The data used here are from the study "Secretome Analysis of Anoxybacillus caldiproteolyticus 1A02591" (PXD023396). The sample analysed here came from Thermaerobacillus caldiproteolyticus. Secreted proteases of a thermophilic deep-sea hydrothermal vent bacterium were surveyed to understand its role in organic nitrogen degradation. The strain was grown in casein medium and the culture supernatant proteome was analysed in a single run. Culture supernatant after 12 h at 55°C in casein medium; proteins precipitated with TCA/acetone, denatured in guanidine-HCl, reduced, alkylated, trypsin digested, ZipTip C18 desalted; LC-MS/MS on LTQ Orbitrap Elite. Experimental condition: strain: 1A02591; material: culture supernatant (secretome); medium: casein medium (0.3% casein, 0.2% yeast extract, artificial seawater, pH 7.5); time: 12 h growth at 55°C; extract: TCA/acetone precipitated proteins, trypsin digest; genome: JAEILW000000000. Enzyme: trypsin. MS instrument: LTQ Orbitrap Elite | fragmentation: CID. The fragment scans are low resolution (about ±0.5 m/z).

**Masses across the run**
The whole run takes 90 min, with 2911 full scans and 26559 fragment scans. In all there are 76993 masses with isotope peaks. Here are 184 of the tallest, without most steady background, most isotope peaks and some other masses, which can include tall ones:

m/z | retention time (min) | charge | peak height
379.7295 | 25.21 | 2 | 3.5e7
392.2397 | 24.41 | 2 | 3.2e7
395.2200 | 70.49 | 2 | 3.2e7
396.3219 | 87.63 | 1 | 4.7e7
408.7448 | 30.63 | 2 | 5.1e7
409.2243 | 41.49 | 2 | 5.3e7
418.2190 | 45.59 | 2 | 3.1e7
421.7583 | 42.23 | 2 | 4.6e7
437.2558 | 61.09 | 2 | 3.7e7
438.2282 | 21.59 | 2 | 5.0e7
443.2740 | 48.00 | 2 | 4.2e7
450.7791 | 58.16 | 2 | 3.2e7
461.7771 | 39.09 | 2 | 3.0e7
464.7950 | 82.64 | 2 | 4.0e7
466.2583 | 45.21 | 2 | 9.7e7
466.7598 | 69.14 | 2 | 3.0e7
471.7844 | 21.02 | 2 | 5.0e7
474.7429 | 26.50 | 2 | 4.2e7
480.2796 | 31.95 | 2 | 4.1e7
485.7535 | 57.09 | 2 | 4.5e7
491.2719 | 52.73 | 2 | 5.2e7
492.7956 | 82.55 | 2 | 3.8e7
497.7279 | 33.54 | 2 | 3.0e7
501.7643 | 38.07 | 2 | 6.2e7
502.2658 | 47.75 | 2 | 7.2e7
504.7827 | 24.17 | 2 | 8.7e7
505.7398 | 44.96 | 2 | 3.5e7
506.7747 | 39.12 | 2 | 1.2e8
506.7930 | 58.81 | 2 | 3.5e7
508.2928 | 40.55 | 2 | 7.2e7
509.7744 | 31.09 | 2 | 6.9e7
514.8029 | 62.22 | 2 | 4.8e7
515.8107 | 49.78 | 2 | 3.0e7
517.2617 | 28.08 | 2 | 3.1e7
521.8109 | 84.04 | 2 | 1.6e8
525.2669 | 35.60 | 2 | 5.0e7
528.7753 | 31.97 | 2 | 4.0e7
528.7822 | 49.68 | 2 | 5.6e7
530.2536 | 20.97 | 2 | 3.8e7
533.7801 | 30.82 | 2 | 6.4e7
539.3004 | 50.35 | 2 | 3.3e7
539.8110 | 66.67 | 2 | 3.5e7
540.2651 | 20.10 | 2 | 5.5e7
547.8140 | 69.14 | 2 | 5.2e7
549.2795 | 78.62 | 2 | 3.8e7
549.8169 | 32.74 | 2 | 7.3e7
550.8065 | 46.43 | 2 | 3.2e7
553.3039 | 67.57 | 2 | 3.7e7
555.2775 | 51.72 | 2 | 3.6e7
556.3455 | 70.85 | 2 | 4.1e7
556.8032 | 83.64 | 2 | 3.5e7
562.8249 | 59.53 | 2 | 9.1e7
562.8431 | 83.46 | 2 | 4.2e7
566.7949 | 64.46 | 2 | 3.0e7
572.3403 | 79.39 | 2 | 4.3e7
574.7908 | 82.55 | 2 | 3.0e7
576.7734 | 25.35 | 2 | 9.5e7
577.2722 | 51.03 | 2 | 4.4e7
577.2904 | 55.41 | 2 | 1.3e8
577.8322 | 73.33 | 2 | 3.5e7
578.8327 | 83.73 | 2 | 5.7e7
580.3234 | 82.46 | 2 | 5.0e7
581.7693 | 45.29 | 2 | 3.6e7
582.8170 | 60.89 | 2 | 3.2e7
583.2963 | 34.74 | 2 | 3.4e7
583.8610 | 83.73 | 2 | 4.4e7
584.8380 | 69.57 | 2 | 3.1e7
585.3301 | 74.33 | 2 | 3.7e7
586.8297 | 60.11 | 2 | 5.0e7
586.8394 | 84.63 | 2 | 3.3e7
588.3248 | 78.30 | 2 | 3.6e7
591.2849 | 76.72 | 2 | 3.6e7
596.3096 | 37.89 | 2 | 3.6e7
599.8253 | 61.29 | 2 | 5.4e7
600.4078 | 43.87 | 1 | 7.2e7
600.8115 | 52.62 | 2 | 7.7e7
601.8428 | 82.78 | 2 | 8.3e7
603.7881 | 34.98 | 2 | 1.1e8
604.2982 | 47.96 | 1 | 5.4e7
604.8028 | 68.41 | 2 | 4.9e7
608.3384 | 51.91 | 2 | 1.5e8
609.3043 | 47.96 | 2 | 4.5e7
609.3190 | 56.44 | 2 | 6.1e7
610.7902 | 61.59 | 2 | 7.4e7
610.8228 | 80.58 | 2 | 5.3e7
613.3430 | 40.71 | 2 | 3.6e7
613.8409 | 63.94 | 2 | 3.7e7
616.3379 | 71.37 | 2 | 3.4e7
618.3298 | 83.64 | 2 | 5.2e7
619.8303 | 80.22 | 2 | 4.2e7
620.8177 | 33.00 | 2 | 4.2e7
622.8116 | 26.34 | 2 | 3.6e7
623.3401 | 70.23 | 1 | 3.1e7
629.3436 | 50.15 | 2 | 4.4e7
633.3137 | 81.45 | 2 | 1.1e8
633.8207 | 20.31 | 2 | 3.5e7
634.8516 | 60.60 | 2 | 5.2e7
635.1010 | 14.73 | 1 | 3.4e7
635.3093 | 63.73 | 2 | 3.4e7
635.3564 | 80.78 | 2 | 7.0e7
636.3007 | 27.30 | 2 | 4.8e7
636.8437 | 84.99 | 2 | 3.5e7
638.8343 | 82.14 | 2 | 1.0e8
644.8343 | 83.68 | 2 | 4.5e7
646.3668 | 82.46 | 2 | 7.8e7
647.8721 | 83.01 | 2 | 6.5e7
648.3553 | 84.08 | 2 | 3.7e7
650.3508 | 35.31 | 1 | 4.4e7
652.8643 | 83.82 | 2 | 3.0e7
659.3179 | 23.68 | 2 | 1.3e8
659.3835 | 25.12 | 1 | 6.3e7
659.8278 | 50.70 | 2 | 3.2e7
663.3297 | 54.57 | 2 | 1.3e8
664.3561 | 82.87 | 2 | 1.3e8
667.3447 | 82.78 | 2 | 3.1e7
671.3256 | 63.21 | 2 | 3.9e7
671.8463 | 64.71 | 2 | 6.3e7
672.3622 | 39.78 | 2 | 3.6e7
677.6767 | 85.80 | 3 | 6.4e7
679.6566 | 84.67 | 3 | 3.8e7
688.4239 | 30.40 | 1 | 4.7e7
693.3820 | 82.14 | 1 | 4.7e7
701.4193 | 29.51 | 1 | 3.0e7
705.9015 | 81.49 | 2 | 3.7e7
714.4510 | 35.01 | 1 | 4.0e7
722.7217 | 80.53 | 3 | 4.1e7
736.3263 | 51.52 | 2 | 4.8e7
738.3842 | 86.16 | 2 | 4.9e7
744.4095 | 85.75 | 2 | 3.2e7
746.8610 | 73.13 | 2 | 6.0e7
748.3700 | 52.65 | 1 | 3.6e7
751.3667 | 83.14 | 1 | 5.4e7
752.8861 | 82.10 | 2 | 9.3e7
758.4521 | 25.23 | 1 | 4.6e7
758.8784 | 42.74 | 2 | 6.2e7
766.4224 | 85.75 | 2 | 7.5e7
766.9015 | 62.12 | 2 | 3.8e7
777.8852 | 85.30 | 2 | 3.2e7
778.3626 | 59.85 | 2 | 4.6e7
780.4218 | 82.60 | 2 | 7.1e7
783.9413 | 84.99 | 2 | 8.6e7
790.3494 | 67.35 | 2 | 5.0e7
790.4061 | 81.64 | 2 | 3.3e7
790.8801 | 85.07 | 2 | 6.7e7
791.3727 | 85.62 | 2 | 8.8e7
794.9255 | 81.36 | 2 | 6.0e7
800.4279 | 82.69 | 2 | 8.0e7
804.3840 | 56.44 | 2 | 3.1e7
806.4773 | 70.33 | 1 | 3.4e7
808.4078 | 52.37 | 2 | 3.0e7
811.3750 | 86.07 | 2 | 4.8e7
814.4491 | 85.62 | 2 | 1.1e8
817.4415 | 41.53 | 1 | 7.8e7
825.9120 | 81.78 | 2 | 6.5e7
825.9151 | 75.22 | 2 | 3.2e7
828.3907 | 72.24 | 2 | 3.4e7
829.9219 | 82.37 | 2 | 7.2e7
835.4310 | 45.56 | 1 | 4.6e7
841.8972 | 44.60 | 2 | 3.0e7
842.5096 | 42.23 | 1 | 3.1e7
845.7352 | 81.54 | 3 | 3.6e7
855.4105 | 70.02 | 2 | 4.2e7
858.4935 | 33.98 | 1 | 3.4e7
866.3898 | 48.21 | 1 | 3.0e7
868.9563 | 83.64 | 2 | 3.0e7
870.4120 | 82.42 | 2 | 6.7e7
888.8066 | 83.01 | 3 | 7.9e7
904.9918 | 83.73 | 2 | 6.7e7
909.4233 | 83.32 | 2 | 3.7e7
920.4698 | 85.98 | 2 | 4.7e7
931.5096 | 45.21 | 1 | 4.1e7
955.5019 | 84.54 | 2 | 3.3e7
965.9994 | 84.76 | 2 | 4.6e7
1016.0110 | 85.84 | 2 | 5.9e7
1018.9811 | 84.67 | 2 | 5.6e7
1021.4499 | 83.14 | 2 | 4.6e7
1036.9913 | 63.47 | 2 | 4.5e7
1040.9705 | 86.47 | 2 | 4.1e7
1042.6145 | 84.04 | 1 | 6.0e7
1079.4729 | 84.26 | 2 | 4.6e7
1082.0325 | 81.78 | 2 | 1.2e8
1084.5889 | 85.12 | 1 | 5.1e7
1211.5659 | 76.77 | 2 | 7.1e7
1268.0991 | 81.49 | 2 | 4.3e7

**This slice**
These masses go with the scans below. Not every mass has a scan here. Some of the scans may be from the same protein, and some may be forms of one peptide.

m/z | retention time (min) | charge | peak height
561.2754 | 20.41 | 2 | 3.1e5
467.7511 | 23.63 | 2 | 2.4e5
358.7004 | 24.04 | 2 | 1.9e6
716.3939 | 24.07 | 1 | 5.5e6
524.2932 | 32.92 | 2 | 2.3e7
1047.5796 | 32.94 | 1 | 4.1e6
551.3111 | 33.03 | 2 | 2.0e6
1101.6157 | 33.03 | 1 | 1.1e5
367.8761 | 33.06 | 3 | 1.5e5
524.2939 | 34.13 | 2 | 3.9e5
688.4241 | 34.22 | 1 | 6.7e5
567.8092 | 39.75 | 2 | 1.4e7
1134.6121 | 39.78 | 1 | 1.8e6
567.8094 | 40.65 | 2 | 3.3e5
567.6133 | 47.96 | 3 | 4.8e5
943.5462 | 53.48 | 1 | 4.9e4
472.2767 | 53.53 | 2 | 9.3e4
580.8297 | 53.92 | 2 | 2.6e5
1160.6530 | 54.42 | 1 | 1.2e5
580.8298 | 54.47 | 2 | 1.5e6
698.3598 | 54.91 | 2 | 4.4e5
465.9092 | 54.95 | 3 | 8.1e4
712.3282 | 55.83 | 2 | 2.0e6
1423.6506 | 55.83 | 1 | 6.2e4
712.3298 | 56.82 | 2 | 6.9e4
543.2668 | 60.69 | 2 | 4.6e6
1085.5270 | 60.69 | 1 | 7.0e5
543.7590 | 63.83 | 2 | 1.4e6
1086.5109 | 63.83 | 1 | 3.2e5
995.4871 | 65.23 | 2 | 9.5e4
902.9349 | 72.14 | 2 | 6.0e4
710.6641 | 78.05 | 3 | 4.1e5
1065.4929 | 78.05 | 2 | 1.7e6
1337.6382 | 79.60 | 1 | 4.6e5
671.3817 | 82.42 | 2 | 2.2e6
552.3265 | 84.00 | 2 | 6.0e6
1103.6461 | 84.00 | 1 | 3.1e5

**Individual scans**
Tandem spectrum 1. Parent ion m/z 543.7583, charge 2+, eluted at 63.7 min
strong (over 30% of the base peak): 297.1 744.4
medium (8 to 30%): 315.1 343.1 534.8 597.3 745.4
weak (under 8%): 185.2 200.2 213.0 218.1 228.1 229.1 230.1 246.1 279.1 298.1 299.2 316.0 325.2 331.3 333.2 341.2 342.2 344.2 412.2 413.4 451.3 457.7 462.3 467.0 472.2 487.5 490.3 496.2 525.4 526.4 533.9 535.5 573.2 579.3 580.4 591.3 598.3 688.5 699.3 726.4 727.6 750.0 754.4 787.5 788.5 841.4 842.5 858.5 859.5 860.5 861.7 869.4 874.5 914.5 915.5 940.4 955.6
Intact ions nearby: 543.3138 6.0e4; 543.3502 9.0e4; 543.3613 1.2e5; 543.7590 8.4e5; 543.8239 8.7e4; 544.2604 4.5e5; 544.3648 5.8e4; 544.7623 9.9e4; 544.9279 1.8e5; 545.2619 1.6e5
Proposed sequence: GN(+0.98)GIFTYDAK 0.95
Source protein: Neutral metalloproteinase (HNR31_000623, A0A7V9Z4I5, Thermaerobacillus caldiproteolyticus)
Matched peaks: y2-H2O at 200.2; b3-NH3 at 213.0; y2 at 218.1; b3 at 230.1; a4 or y3-H2O at 315.1; b4-H2O at 325.2; y3 at 333.2; b4 at 343.1; b5-H2O at 472.2; b5 at 490.3; y4 at 496.2; prec-H2O²⁺ at 534.8; b6-H2O at 573.2; y5-H2O at 579.3; b6 at 591.3; y5 at 597.3; y5 13C at 598.3; y6 at 744.4; y6 13C at 745.4; b7 at 754.4; a8 at 841.4; b8 at 869.4; y8 at 914.5; y8 13C at 915.5; b9 at 940.4

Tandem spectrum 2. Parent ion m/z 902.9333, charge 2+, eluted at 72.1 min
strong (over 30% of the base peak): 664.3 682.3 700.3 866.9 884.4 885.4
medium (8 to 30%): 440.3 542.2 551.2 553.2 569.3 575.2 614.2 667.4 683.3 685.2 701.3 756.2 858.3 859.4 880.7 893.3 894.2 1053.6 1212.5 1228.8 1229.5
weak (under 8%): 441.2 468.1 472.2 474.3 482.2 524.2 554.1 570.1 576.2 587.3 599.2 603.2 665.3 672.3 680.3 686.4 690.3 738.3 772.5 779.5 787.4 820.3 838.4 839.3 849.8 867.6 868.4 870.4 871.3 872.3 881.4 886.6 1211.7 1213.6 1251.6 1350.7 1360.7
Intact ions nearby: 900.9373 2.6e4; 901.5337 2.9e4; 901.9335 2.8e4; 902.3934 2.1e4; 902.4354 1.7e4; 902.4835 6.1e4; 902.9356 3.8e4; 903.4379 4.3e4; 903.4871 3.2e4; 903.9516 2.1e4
Proposed sequence: no reliable match

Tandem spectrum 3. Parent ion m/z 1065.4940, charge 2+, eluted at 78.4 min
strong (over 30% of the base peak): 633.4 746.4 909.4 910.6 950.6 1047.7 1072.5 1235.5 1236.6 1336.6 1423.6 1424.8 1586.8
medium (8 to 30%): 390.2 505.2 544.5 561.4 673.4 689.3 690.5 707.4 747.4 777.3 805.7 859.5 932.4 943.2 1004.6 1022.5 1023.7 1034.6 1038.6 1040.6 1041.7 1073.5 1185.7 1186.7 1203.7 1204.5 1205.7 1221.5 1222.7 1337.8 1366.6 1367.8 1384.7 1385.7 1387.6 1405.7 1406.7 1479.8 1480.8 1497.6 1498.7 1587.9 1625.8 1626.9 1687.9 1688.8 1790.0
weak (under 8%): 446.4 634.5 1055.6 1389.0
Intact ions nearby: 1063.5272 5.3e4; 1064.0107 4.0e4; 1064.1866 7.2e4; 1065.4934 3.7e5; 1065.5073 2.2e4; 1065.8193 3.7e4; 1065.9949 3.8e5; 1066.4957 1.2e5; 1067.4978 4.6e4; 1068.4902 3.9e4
Proposed sequence: NINTTYSTYYYLQDNTR 0.99
Source protein: Neutral metalloproteinase (HNR31_000623, A0A7V9Z4I5, Thermaerobacillus caldiproteolyticus)
Matched peaks: y3 at 390.2; y4 at 505.2; y5 at 633.4; y5 13C at 634.5; b6-H2O at 689.3; b6 at 707.4; y6 at 746.4; y6 13C at 747.4; b7-NH3 at 777.3; y7 at 909.4; y7 13C at 910.6; y8-NH3 at 1055.6; y8 at 1072.5; y8 13C at 1073.5; b10-NH3 at 1204.5; b10-NH3 13C at 1205.7; b10 at 1221.5; y9 at 1235.5; y9 13C at 1236.6; y10 at 1336.6; y10 13C at 1337.8; b11-H2O at 1366.6; b11-H2O 13C at 1367.8; b11 at 1384.7; b11 13C at 1385.7; y11-H2O at 1405.7; y11-H2O 13C at 1406.7; y11 at 1423.6; y11 13C at 1424.8; b12 at 1497.6; b12 13C at 1498.7; y12 at 1586.8; y12 13C at 1587.9; b13 at 1625.8; y13 at 1687.9; y13 13C at 1688.8

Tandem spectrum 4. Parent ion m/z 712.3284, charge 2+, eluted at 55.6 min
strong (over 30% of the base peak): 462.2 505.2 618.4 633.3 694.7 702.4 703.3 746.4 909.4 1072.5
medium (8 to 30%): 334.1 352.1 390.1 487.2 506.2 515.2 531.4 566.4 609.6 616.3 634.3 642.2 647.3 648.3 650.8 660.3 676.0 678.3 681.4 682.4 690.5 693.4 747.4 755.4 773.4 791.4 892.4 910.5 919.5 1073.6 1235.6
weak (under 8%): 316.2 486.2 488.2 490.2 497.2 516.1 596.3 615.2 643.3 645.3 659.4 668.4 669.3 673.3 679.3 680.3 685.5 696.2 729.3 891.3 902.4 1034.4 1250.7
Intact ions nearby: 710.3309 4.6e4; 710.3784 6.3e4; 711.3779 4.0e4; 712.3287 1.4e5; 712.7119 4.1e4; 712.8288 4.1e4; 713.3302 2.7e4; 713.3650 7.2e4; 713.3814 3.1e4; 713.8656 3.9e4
Relative to scan 3, this peptide measures about 706.33 Da lighter. Shared peaks include scan 3's y3, y4, y5, y6, y7, y8 and y9. Shifted by that mass: scan 3's b10 to 515.2 (b4 here), b11 to 678.3 (b5 here), b12 to 791.4 (b6 here), b13 to 919.5 (b7 here).
Proposed sequence: STYYYLQDNTR 0.99
Source protein: Neutral metalloproteinase (HNR31_000623, A0A7V9Z4I5, Thermaerobacillus caldiproteolyticus)
Matched peaks: b3-H2O at 334.1; b3 at 352.1; y3 at 390.1; a4 or y4-H2O at 487.2; b4-H2O at 497.2; y4 at 505.2; y4 13C at 506.2; b4 at 515.2; b4 13C at 516.1; y5-H2O at 615.2; y5-NH3 at 616.3; y9²⁺ at 618.4; y5 at 633.3; y5 13C at 634.3; b5-H2O at 660.3; b5 at 678.3; b5 13C at 679.3; prec-H2O²⁺ at 703.3; y6-NH3 at 729.3; y6 at 746.4; y6 13C at 747.4; b6-H2O at 773.4; b6 at 791.4; y7-NH3 at 892.4; b7-NH3 at 902.4; y7 at 909.4; y7 13C at 910.5; b7 at 919.5; b8 at 1034.4; y8 at 1072.5; y8 13C at 1073.6; y9 at 1235.6

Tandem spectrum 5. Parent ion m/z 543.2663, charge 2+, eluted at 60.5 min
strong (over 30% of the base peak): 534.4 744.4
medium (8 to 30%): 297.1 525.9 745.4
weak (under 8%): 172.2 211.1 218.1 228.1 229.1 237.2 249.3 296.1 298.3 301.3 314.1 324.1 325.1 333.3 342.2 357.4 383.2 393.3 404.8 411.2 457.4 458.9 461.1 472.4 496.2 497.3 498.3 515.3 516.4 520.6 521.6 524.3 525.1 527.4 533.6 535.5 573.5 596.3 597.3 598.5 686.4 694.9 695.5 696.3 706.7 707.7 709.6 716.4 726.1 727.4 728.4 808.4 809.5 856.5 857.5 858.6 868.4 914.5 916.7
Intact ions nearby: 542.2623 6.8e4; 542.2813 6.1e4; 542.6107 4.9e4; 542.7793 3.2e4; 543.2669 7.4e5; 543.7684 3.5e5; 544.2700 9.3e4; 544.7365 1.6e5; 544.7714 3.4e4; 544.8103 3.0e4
Against scan 1, the neutral mass is about 0.98 Da lighter. Recurring here: scan 1's y3, y4, y5, y6 and y8.
Proposed sequence: GNGIFTYDAK 0.99
Source protein: Neutral metalloproteinase (HNR31_000623, A0A7V9Z4I5, Thermaerobacillus caldiproteolyticus)
Matched peaks: b3-H2O at 211.1; b3 at 229.1; a4 at 314.1; b4-H2O at 324.1; b4-NH3 at 325.1; y3 at 333.3; b4 at 342.2; y4 at 496.2; prec-H2O²⁺ at 534.4; y5 at 597.3; y5 13C at 598.5; y6-NH3 at 727.4; y6 at 744.4; y6 13C at 745.4; y8 at 914.5

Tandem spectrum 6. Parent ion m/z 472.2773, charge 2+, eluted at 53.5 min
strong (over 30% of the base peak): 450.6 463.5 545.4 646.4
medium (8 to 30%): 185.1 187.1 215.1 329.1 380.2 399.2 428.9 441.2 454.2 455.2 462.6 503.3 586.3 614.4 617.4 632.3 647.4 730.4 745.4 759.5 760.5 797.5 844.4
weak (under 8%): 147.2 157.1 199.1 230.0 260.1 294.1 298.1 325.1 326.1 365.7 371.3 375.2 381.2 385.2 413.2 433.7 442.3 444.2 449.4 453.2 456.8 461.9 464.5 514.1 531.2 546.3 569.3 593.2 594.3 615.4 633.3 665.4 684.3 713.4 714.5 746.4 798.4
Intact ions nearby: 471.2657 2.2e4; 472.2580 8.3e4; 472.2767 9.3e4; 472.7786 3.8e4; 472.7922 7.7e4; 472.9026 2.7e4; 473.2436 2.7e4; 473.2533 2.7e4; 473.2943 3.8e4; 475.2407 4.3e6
Proposed sequence: SPITGIVEK 0.85
Source protein: HlyD family secretion protein (HNR31_001368, A0A7W0BY33, Thermaerobacillus caldiproteolyticus)
Matched peaks: y1 at 147.2; a2 at 157.1; b2 at 185.1; b3 at 298.1; y3 at 375.2; y7²⁺ at 380.2; b4 at 399.2; y8²⁺ at 428.9; prec-H2O²⁺ at 463.5; y5 at 545.4; y5 13C at 546.3; b6 at 569.3; y6 at 646.4; y6 13C at 647.4; y7 at 759.5; y7 13C at 760.5; b8 at 797.5; b8 13C at 798.4

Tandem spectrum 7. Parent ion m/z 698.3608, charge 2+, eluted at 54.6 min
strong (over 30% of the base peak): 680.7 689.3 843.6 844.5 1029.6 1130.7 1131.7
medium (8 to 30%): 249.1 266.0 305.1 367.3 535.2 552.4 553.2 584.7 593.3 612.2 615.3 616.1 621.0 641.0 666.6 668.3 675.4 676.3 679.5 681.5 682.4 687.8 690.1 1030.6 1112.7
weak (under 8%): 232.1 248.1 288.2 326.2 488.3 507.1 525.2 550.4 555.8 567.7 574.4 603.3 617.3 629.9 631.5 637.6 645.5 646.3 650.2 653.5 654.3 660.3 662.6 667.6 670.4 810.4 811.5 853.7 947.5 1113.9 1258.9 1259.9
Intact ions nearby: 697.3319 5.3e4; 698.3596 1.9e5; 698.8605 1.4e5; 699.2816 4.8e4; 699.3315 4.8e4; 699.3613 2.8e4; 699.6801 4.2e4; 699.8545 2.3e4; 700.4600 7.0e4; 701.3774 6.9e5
Proposed sequence: HQTWPTASAALGR 0.99
Source protein: 33 kDa chaperonin (hslO, A0A7V9Z9U5, Thermaerobacillus caldiproteolyticus)
Matched peaks: y2 at 232.1; b2-H2O at 248.1; b2-NH3 at 249.1; b2 at 266.0; b3 at 367.3; a4 at 525.2; b4-H2O at 535.2; b4 at 553.2; y6 at 574.4; y12-H2O²⁺ at 621.0; y12²⁺ at 629.9; y7 at 645.5; b5 at 650.2; prec-H2O²⁺ at 689.3; y9 at 843.6; y9 13C at 844.5; y10 at 1029.6; y10 13C at 1030.6; y11-H2O at 1112.7; y11 at 1130.7; y11 13C at 1131.7; y12 at 1258.9

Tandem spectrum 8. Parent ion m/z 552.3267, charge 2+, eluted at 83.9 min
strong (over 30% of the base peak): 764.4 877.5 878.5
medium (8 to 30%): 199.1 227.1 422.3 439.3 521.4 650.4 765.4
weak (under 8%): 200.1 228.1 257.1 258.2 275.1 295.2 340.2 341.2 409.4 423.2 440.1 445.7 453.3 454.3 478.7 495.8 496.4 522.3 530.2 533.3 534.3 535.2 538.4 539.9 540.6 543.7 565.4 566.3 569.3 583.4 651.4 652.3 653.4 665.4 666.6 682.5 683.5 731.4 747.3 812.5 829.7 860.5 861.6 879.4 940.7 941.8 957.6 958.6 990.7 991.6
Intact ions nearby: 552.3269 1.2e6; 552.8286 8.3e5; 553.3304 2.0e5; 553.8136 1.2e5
Proposed sequence: ILLNEVFQK 0.99
Source protein: Two-component system response regulator (Stage 0 sporulation protein F) (HNR31_001220, A0A7W0BYD2, Thermaerobacillus caldiproteolyticus)
Matched peaks: a2 at 199.1; b2 at 227.1; y2 at 275.1; b3 at 340.2; y3 at 422.3; y3 13C at 423.2; y7²⁺ at 439.3; b4 at 454.3; y8²⁺ at 495.8; y4 at 521.4; y4 13C at 522.3; b5-NH3 at 566.3; b5 at 583.4; y5 at 650.4; y5 13C at 651.4; b6-NH3 at 665.4; b6 at 682.5; b6 13C at 683.5; y6 at 764.4; y6 13C at 765.4; b7-NH3 at 812.5; y7-NH3 at 860.5; y7-NH3 13C at 861.6; y7 at 877.5; y7 13C at 878.5; b8 at 957.6; b8 13C at 958.6; y8 at 990.7; y8 13C at 991.6

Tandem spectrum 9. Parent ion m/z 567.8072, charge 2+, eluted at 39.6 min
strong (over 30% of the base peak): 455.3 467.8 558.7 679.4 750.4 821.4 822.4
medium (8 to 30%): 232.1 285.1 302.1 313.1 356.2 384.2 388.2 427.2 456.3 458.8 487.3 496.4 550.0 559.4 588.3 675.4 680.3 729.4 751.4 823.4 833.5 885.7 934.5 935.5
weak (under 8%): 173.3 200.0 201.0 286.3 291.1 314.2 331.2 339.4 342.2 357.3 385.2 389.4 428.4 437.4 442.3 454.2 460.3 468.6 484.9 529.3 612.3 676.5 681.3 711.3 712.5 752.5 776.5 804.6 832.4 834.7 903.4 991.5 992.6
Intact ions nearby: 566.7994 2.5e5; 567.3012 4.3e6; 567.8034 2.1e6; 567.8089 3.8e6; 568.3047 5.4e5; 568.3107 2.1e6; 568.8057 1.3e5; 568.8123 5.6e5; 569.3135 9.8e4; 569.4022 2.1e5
Proposed sequence: SITGTSTVGVGR 0.99
Source protein: Neutral metalloproteinase (HNR31_000623, A0A7V9Z4I5, Thermaerobacillus caldiproteolyticus)
Matched peaks: b2 at 201.0; y2 at 232.1; b3 at 302.1; y3-H2O at 313.1; y4 at 388.2; y4 13C at 389.4; b5-H2O at 442.3; y10-H2O²⁺ at 458.8; b5 at 460.3; y10²⁺ at 467.8; y5 at 487.3; b6-H2O at 529.3; prec-H2O²⁺ at 558.7; y6 at 588.3; y7 at 675.4; y7 13C at 676.5; b8-H2O at 729.4; y9 at 833.5; y9 13C at 834.7; b10 at 903.4; y10 at 934.5; y10 13C at 935.5

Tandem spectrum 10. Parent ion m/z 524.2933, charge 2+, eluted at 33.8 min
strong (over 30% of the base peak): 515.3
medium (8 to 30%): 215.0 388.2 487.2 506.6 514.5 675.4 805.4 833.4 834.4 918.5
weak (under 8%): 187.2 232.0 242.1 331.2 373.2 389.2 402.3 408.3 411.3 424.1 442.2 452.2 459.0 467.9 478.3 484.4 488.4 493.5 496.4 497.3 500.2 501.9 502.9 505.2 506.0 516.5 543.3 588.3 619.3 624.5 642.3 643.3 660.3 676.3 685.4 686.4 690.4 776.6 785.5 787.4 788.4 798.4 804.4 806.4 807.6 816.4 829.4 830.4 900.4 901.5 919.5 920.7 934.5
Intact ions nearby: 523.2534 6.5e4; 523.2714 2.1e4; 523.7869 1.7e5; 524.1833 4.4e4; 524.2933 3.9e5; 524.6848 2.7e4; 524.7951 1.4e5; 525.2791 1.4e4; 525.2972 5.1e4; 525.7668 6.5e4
Against scan 9, the neutral mass is about 87.03 Da lighter. Shared peaks include scan 9's y2, y4, y5, y6, y7, y9 and y10. Moved by the same mass: that scan's b5 to 373.2 (b4 here).
Proposed sequence: ITGTSTVGVGR 0.99
Source protein: Neutral metalloproteinase (HNR31_000623, A0A7V9Z4I5, Thermaerobacillus caldiproteolyticus)
Matched peaks: a2 at 187.2; b2 or y2-NH3 at 215.0; y2 at 232.0; y3 at 331.2; b4 at 373.2; y4 at 388.2; y4 13C at 389.2; b5-H2O at 442.2; y5 at 487.2; y5 13C at 488.4; prec-H2O²⁺ at 515.3; b6-H2O at 543.3; y6 at 588.3; b7-H2O at 642.3; b7 at 660.3; y7 at 675.4; y7 13C at 676.3; b9-H2O at 798.4; y9 at 833.4; y9 13C at 834.4; y10 at 934.5

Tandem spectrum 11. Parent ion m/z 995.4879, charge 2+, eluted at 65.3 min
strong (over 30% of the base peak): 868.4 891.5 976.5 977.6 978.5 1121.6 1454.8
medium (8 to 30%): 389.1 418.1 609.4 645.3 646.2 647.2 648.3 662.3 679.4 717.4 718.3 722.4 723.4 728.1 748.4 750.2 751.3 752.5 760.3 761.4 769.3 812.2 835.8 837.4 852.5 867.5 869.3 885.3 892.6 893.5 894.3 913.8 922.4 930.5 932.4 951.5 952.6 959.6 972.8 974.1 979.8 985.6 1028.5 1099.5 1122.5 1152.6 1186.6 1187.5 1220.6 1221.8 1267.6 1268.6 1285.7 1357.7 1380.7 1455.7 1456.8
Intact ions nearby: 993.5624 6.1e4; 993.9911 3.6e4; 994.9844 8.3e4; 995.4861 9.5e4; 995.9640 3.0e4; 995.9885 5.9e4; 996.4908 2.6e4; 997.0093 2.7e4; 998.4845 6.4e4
Proposed sequence: GYVTNPHVHFDLNQYGK as its M+1 isotope 0.99
Source protein: 33 kDa chaperonin (hslO, A0A7V9Z9U5, Thermaerobacillus caldiproteolyticus)
Matched peaks: y5 at 609.4; y11²⁺ at 679.4; y6 at 722.4; y6 13C at 723.4; y12²⁺ at 728.1; b7 at 769.3; y7 at 837.4; b8 at 868.4; b8 13C at 869.3; a9 at 977.6; y9 at 1121.6; y9 13C at 1122.5; b10 at 1152.6; y10 at 1220.6; y10 13C at 1221.8; b11 at 1267.6; b11 13C at 1268.6; y11 at 1357.7; b12 at 1380.7; y12 at 1454.8; y12 13C at 1455.7

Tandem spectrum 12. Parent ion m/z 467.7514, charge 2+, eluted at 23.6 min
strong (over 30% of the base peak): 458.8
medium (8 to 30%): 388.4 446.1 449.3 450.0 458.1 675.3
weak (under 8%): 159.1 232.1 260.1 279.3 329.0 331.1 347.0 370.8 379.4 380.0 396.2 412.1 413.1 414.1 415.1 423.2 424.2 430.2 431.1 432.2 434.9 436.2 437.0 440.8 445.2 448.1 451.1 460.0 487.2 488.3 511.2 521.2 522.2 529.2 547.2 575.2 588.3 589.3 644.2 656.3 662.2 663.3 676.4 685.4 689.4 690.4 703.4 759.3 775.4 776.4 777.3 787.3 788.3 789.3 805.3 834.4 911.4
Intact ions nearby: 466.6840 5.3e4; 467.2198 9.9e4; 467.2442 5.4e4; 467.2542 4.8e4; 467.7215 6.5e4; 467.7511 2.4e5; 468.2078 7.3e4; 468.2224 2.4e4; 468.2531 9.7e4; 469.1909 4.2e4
Against scan 10, this peptide measures about 113.08 Da lighter. Shared peaks include scan 10's y3, y5, y6 and y7. Shifted by that mass: that scan's b4 to 260.1 (b3 here), b7 to 547.2 (b6 here).
Proposed sequence: TGTSTVGVGR 0.99
Source protein: Neutral metalloproteinase (HNR31_000623, A0A7V9Z4I5, Thermaerobacillus caldiproteolyticus)
Matched peaks: b3 at 260.1; y3 at 331.1; y8²⁺ or y4 at 388.4; b5-H2O at 430.2; b5 at 448.1; prec-H2O²⁺ at 458.8; y5 at 487.2; y5 13C at 488.3; b6-H2O at 529.2; b6 at 547.2; y6 at 588.3; y6 13C at 589.3; y7 at 675.3; y7 13C at 676.4; b8-H2O at 685.4; y8 at 776.4; y8 13C at 777.3

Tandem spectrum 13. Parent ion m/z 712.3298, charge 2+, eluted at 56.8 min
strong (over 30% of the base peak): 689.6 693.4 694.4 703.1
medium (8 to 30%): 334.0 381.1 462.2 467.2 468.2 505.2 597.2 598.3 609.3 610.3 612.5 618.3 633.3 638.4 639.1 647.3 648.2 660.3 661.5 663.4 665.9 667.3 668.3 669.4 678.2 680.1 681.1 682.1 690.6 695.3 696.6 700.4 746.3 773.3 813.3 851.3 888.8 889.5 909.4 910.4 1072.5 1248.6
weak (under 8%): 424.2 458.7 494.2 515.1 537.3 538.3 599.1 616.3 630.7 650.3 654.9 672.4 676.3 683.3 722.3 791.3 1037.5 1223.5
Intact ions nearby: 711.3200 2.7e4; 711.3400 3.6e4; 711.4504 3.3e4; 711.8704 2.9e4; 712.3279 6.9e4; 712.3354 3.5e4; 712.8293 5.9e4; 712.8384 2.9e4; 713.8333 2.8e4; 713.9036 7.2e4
Same precursor as scan 4. The peaks in common include that scan's b5, b6, y4, y5, y6, y7, y8 and y9²⁺.
Proposed sequence: STYYYLQDNTR 0.99
Source protein: Neutral metalloproteinase (HNR31_000623, A0A7V9Z4I5, Thermaerobacillus caldiproteolyticus)
Matched peaks: b3-H2O at 334.0; y4 at 505.2; b4 at 515.1; y8²⁺ at 537.3; y5-NH3 at 616.3; y9²⁺ at 618.3; y5 at 633.3; a5 at 650.3; b5 at 678.2; prec-H2O²⁺ at 703.1; y6 at 746.3; b6-H2O at 773.3; b6 at 791.3; y7 at 909.4; y7 13C at 910.4; y8 at 1072.5

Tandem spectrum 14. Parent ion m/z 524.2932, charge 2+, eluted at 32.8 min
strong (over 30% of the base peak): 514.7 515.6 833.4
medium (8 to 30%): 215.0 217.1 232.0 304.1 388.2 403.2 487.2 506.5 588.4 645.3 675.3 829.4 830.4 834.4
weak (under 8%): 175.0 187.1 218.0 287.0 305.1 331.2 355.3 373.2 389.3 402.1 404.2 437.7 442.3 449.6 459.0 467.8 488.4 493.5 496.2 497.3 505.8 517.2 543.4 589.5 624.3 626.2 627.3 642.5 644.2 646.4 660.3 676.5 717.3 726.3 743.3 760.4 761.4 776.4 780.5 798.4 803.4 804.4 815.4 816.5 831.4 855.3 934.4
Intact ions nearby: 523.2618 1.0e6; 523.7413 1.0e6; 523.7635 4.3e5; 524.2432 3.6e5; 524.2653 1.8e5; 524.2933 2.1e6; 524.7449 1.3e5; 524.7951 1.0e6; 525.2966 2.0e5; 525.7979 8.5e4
Same precursor as scan 10. The peaks in common include scan 10's y2, y3, y4, y5, y6, y7, y9 and y10.
Proposed sequence: ITGTSTVGVGR 0.99
Source protein: Neutral metalloproteinase (HNR31_000623, A0A7V9Z4I5, Thermaerobacillus caldiproteolyticus)
Matched peaks: y1 at 175.0; a2 at 187.1; b2 or y2-NH3 at 215.0; y2 at 232.0; y3 at 331.2; b4 at 373.2; y4 at 388.2; y4 13C at 389.3; b5-H2O at 442.3; y10²⁺ at 467.8; y5 at 487.2; y5 13C at 488.4; prec-H2O²⁺ at 515.6; y6 at 588.4; y6 13C at 589.5; b7 at 660.3; y7 at 675.3; y7 13C at 676.5; b8 at 717.3; y8 at 776.4; b9-H2O at 798.4; y9-H2O at 815.4; y9 at 833.4; y9 13C at 834.4; b10-H2O at 855.3; y10 at 934.4

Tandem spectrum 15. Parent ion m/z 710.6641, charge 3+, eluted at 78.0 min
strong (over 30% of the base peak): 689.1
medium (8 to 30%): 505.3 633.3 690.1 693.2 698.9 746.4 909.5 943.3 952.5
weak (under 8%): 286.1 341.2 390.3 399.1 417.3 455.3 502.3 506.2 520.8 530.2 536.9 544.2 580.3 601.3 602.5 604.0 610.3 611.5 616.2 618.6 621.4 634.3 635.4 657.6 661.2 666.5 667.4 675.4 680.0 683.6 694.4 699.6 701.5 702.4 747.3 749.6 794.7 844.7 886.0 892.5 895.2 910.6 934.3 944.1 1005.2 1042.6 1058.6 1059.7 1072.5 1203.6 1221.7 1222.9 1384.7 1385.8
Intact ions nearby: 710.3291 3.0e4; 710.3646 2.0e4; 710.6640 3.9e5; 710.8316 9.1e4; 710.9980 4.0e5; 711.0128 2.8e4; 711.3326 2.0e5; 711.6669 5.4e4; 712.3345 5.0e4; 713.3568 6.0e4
Same neutral mass as scan 3, in a different charge state and at about the same time. Recurring here: that scan's b10, b11, y3, y4, y5, y6, y7 and y8.
Proposed sequence: NINTTYSTYYYLQDNTR 0.99
Source protein: Neutral metalloproteinase (HNR31_000623, A0A7V9Z4I5, Thermaerobacillus caldiproteolyticus)
Matched peaks: y3 at 390.3; y7²⁺ at 455.3; y4 at 505.3; y4 13C at 506.2; y8²⁺ at 536.9; b5 at 544.2; b10²⁺ at 611.5; y5-NH3 at 616.2; y5 at 633.3; y5 13C at 634.3; b11²⁺ at 693.2; y6 at 746.4; y6 13C at 747.3; y7-NH3 at 892.5; y14²⁺ at 895.2; y7 at 909.5; y7 13C at 910.6; y15-NH3²⁺ or y15-H2O²⁺ at 943.3; b9 at 1058.6; b9 13C at 1059.7; y8 at 1072.5; b10-H2O at 1203.6; b10 at 1221.7; b10 13C at 1222.9; b11 at 1384.7

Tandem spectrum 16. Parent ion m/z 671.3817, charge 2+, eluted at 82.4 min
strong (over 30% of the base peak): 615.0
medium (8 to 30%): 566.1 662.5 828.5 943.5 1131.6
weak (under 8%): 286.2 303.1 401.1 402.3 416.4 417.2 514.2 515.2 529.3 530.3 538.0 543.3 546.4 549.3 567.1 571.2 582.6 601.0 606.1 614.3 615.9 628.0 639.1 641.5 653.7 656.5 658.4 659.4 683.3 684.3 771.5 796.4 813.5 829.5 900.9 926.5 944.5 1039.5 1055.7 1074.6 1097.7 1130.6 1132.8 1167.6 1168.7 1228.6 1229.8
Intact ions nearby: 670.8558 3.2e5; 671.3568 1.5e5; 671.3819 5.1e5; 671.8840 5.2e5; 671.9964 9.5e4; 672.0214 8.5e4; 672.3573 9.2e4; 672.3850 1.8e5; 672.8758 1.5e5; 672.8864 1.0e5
Proposed sequence: IPGMDGIEILKR 0.99
Source protein: Two-component system response regulator (Stage 0 sporulation protein F) (HNR31_001220, A0A7W0BYD2, Thermaerobacillus caldiproteolyticus)
Matched peaks: y3 at 416.4; b5 at 514.2; b5 13C at 515.2; y4 at 529.3; y4 13C at 530.3; y10²⁺ at 566.1; b6 at 571.2; y11²⁺ at 615.0; y5 at 658.4; y5 13C at 659.4; prec-H2O²⁺ at 662.5; b8 at 813.5; y7 at 828.5; y7 13C at 829.5; y8 at 943.5; y8 13C at 944.5; b10 at 1039.5; y9 at 1074.6; y10 at 1131.6; y10 13C at 1132.8; b11 at 1167.6; b11 13C at 1168.7

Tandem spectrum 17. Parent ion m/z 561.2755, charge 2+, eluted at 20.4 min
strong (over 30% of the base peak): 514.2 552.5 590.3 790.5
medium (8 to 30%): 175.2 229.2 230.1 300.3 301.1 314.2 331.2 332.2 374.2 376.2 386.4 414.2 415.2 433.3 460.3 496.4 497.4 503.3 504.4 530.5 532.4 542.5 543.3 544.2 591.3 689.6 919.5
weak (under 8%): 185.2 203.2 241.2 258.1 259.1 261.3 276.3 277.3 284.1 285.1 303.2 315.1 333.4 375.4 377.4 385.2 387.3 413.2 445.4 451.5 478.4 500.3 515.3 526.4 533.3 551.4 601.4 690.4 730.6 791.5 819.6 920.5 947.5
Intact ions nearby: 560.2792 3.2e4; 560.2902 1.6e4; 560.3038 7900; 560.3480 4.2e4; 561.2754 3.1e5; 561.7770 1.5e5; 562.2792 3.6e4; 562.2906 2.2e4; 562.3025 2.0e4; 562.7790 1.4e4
Proposed sequence: TTETVSEAQR 0.99
Source protein: 33 kDa chaperonin (hslO, A0A7V9Z9U5, Thermaerobacillus caldiproteolyticus)
Matched peaks: y1 or a2 at 175.2; b2-H2O at 185.2; b2 at 203.2; y2 at 303.2; b3-H2O at 314.2; b3 at 332.2; y3 at 374.2; b4 at 433.3; y8²⁺ at 460.3; y4 at 503.3; b5-H2O at 514.2; b5-H2O 13C at 515.3; b5 at 532.4; b5 13C at 533.3; prec-H2O²⁺ at 552.5; y5 at 590.3; y5 13C at 591.3; b6-H2O at 601.4; y7 at 790.5; b8 at 819.6; y8 at 919.5; y8 13C at 920.5; b9 at 947.5

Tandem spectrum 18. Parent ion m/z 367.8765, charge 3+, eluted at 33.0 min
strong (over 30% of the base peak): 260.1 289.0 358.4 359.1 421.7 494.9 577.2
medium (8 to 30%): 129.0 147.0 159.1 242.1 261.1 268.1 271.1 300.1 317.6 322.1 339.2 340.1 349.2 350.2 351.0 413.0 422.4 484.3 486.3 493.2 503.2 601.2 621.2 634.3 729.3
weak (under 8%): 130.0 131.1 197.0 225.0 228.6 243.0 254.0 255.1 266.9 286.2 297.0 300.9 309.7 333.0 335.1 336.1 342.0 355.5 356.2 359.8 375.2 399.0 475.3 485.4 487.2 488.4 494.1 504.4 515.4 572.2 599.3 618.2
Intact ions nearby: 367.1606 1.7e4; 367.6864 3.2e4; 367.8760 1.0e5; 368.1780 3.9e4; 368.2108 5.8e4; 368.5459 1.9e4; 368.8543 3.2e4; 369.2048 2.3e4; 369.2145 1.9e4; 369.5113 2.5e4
Proposed sequence: IKEIDQDIK 0.95
Source protein: Two-component system response regulator (Stage 0 sporulation protein F) (HNR31_001220, A0A7W0BYD2, Thermaerobacillus caldiproteolyticus)
Matched peaks: y1-H2O at 129.0; y1 at 147.0; b2 at 242.1; y2 at 260.1; b5²⁺ at 300.1; y5²⁺ at 309.7; y3 at 375.2; b7²⁺ at 421.7; b4 at 484.3; y8²⁺ at 494.9; y4 at 503.2; y4 13C at 504.4; b5 at 599.3; y5 at 618.2

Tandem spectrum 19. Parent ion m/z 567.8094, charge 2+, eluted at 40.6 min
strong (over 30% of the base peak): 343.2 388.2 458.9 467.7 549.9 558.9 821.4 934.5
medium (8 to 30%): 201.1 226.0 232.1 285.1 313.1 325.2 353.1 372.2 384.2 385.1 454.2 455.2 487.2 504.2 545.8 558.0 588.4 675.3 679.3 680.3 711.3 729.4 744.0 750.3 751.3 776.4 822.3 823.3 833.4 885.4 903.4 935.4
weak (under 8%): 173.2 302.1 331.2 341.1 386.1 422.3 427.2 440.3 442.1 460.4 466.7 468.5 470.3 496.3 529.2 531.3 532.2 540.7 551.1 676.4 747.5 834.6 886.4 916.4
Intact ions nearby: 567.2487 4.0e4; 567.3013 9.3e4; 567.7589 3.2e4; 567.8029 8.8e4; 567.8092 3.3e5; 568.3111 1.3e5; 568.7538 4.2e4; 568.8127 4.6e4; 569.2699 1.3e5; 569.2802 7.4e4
The same precursor as scan 9. The peaks in common include that scan's y2, y4, y5, y6, y7, y9, y10 and y10²⁺.
Proposed sequence: SITGTSTVGVGR 0.99
Source protein: Neutral metalloproteinase (HNR31_000623, A0A7V9Z4I5, Thermaerobacillus caldiproteolyticus)
Matched peaks: a2 at 173.2; b2 at 201.1; y2 at 232.1; b3 at 302.1; y3-H2O at 313.1; b4-H2O at 341.1; y4 at 388.2; b5-H2O at 442.1; y10-H2O²⁺ at 458.9; y10²⁺ at 467.7; y5-NH3 at 470.3; y5 at 487.2; b6-H2O at 529.2; prec-H2O²⁺ at 558.9; y6 at 588.4; y7 at 675.3; y7 13C at 676.4; b8-H2O at 729.4; b8 at 747.5; y8 at 776.4; y9 at 833.4; y9 13C at 834.6; b10-H2O at 885.4; b10-H2O 13C at 886.4; b10 at 903.4; y10-H2O at 916.4; y10 at 934.5; y10 13C at 935.4

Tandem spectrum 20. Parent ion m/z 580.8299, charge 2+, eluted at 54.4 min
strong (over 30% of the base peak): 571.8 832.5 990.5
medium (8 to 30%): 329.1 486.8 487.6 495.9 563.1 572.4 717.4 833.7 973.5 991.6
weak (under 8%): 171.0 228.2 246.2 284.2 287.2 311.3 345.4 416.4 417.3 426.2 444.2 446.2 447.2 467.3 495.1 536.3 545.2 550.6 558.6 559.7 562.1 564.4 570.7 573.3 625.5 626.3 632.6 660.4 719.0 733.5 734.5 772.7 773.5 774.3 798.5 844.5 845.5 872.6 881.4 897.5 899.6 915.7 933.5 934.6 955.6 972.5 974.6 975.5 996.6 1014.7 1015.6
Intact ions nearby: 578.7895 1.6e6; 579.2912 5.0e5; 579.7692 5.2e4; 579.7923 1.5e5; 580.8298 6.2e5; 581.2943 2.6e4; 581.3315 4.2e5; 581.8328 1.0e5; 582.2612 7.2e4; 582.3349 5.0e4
Proposed sequence: AVGTN(+0.98)GTLTVVK 0.99
Source protein: 33 kDa chaperonin (hslO, A0A7V9Z9U5, Thermaerobacillus caldiproteolyticus)
Matched peaks: b2 at 171.0; y2 at 246.2; b4 at 329.1; y3 at 345.4; b5-H2O at 426.2; b5 at 444.2; y4 at 446.2; y9²⁺ at 467.3; y10-H2O²⁺ at 486.8; y10²⁺ at 495.9; y11²⁺ at 545.2; prec-H2O²⁺ at 571.8; y6 at 660.4; y7 at 717.4; y8 at 832.5; y8 13C at 833.7; b10-H2O at 897.5; y9 at 933.5; y9 13C at 934.6; y10-H2O at 972.5; y10-NH3 at 973.5; y10-NH3 13C at 974.6; y10 at 990.5; y10 13C at 991.6

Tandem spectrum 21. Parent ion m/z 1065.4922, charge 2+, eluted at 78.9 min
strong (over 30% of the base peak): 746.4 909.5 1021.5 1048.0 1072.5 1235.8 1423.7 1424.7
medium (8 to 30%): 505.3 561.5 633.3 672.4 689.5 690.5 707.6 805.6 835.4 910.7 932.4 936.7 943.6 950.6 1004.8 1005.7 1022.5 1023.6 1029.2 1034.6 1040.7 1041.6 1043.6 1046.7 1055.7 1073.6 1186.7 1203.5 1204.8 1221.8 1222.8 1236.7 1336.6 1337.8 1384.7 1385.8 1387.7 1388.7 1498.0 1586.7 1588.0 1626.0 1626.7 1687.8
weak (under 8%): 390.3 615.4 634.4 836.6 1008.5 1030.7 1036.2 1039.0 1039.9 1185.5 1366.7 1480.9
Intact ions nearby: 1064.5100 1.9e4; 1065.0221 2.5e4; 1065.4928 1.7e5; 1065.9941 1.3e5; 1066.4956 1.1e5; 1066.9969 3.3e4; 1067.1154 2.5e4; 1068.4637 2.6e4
The same neutral mass as scan 15, in a different charge state. Shared peaks include scan 15's b11, y3, y4, y5, y6, y7 and y8.
Proposed sequence: NINTTYSTYYYLQDNTR 0.99
Source protein: Neutral metalloproteinase (HNR31_000623, A0A7V9Z4I5, Thermaerobacillus caldiproteolyticus)
Matched peaks: y3 at 390.3; y4 at 505.3; y5-H2O at 615.4; y5 at 633.3; y5 13C at 634.4; b6-H2O at 689.5; y6 at 746.4; y13-H2O²⁺ at 835.4; y7 at 909.5; y7 13C at 910.7; y16²⁺ at 1008.5; y8 at 1072.5; y8 13C at 1073.6; b10-H2O at 1203.5; y9 at 1235.8; y9 13C at 1236.7; y10 at 1336.6; y10 13C at 1337.8; b11-H2O at 1366.7; b11 at 1384.7; b11 13C at 1385.8; y11 at 1423.7; y11 13C at 1424.7; b12-NH3 at 1480.9; y12 at 1586.7; y13 at 1687.8

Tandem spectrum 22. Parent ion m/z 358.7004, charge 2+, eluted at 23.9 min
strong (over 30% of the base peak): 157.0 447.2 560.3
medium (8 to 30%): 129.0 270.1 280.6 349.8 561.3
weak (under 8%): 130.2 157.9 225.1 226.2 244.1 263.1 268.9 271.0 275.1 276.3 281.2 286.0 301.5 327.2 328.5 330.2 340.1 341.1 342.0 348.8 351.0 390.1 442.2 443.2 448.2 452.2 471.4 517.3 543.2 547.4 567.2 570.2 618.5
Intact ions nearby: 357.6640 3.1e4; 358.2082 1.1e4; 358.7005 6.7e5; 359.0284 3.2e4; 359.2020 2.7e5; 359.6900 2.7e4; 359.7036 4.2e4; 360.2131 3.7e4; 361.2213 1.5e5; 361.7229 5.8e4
Proposed sequence: GVLGDQK 0.99
Source protein: Neutral metalloproteinase (HNR31_000623, A0A7V9Z4I5, Thermaerobacillus caldiproteolyticus)
Matched peaks: a2 or y1-H2O at 129.0; b2 at 157.0; b3 at 270.1; y2 at 275.1; y5²⁺ at 280.6; b4 at 327.2; prec-H2O²⁺ at 349.8; y3 at 390.1; b5 at 442.2; b5 13C at 443.2; y4 at 447.2; y4 13C at 448.2; y5 at 560.3; y5 13C at 561.3

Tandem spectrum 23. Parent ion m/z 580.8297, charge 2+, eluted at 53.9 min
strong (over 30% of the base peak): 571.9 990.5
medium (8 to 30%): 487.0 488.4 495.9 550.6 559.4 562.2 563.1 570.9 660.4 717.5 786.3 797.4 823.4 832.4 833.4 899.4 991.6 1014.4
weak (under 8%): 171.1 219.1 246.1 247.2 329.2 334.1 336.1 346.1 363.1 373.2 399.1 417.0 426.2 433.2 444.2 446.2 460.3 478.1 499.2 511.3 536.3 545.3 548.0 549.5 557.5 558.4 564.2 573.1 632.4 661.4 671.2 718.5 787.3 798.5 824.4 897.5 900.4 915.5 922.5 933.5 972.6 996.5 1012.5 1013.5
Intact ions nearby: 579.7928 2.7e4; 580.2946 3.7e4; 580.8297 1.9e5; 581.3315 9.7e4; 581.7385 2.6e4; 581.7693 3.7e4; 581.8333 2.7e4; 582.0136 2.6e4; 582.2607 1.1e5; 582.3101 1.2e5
Same precursor as scan 20. Shared peaks include that scan's y4, y6, y7, y8, y9, y10, y10²⁺ and y11²⁺.
Proposed sequence: AVGTN(+0.98)GTLTVVK 0.99
Source protein: 33 kDa chaperonin (hslO, A0A7V9Z9U5, Thermaerobacillus caldiproteolyticus)
Matched peaks: b2 at 171.1; y2 at 246.1; b4 at 329.2; b5-H2O at 426.2; b5 at 444.2; y4 at 446.2; y10-H2O²⁺ at 487.0; y10²⁺ at 495.9; y11²⁺ at 545.3; y5 at 559.4; prec-H2O²⁺ at 571.9; y6 at 660.4; y6 13C at 661.4; y7 at 717.5; y7 13C at 718.5; y8 at 832.4; y8 13C at 833.4; b10-H2O at 897.5; y9 at 933.5; y10 at 990.5; y10 13C at 991.6; b11-H2O at 996.5; b11 at 1014.4

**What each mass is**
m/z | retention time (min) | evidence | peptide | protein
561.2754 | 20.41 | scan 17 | TTETVSEAQR | hslO
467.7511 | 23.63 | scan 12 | TGTSTVGVGR | Neutral metalloproteinase (A0A7V9Z4I5)
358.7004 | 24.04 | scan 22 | GVLGDQK | Neutral metalloproteinase (A0A7V9Z4I5)
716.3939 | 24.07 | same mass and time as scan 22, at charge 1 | GVLGDQK | Neutral metalloproteinase (A0A7V9Z4I5)
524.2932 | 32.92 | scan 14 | ITGTSTVGVGR | Neutral metalloproteinase (A0A7V9Z4I5)
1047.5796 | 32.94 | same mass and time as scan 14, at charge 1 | ITGTSTVGVGR | Neutral metalloproteinase (A0A7V9Z4I5)
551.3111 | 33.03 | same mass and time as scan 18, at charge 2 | IKEIDQDIK | Two-component system response regulator (Stage 0 sporulation protein F) (A0A7W0BYD2)
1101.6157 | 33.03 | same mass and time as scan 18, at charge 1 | IKEIDQDIK | Two-component system response regulator (Stage 0 sporulation protein F) (A0A7W0BYD2)
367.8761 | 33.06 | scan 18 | IKEIDQDIK | Two-component system response regulator (Stage 0 sporulation protein F) (A0A7W0BYD2)
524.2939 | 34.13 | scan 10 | ITGTSTVGVGR | Neutral metalloproteinase (A0A7V9Z4I5)
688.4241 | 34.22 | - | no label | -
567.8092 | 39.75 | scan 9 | SITGTSTVGVGR | Neutral metalloproteinase (A0A7V9Z4I5)
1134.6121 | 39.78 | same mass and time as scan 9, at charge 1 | SITGTSTVGVGR | Neutral metalloproteinase (A0A7V9Z4I5)
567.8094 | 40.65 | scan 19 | SITGTSTVGVGR | Neutral metalloproteinase (A0A7V9Z4I5)
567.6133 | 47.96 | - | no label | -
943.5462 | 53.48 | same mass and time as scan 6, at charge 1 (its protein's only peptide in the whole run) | SPITGIVEK | HlyD family secretion protein (A0A7W0BY33) (rests on one peptide)
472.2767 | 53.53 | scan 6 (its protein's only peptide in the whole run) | SPITGIVEK | HlyD family secretion protein (A0A7W0BY33) (rests on one peptide)
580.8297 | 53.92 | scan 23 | AVGTN(+0.98)GTLTVVK | hslO
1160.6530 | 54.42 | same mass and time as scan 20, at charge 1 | AVGTN(+0.98)GTLTVVK | hslO
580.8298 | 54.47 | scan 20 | AVGTN(+0.98)GTLTVVK | hslO
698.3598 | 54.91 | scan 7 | HQTWPTASAALGR | hslO
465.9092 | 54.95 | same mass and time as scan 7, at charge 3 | HQTWPTASAALGR | hslO
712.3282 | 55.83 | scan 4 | STYYYLQDNTR | Neutral metalloproteinase (A0A7V9Z4I5)
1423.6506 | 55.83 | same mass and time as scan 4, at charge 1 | STYYYLQDNTR | Neutral metalloproteinase (A0A7V9Z4I5)
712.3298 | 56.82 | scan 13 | STYYYLQDNTR | Neutral metalloproteinase (A0A7V9Z4I5)
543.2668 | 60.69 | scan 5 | GNGIFTYDAK | Neutral metalloproteinase (A0A7V9Z4I5)
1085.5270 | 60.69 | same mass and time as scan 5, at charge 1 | GNGIFTYDAK | Neutral metalloproteinase (A0A7V9Z4I5)
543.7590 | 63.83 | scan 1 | GN(+0.98)GIFTYDAK | Neutral metalloproteinase (A0A7V9Z4I5)
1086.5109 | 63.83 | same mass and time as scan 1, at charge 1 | GN(+0.98)GIFTYDAK | Neutral metalloproteinase (A0A7V9Z4I5)
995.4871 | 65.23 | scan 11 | GYVTNPHVHFDLNQYGK as its M+1 isotope | hslO
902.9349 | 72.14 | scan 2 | no label | -
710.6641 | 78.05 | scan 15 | NINTTYSTYYYLQDNTR | Neutral metalloproteinase (A0A7V9Z4I5)
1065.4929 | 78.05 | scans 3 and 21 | NINTTYSTYYYLQDNTR | Neutral metalloproteinase (A0A7V9Z4I5)
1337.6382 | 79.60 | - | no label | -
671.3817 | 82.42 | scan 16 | IPGMDGIEILKR | Two-component system response regulator (Stage 0 sporulation protein F) (A0A7W0BYD2)
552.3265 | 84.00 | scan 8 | ILLNEVFQK | Two-component system response regulator (Stage 0 sporulation protein F) (A0A7W0BYD2)
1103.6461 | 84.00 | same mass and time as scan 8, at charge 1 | ILLNEVFQK | Two-component system response regulator (Stage 0 sporulation protein F) (A0A7W0BYD2)

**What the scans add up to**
- Scans 1, 3, 4, 5, 9, 10, 12, 13, 14, 15, 19, 21 and 22: 7 peptides of Neutral metalloproteinase (HNR31_000623, A0A7V9Z4I5, Thermaerobacillus caldiproteolyticus). These scans cover residues 234-279 of its 550 residues.
- Scans 7, 11, 17, 20 and 23: 4 peptides of 33 kDa chaperonin (hslO, A0A7V9Z9U5, Thermaerobacillus caldiproteolyticus). These scans cover residues 22-31, 33-45, 88-104 and 110-121 of its 300 residues.
- Scans 8, 16 and 18: 3 peptides of Two-component system response regulator (Stage 0 sporulation protein F) (HNR31_001220, A0A7W0BYD2, Thermaerobacillus caldiproteolyticus). These scans cover residues 16-24 and 56-76 of its 120 residues.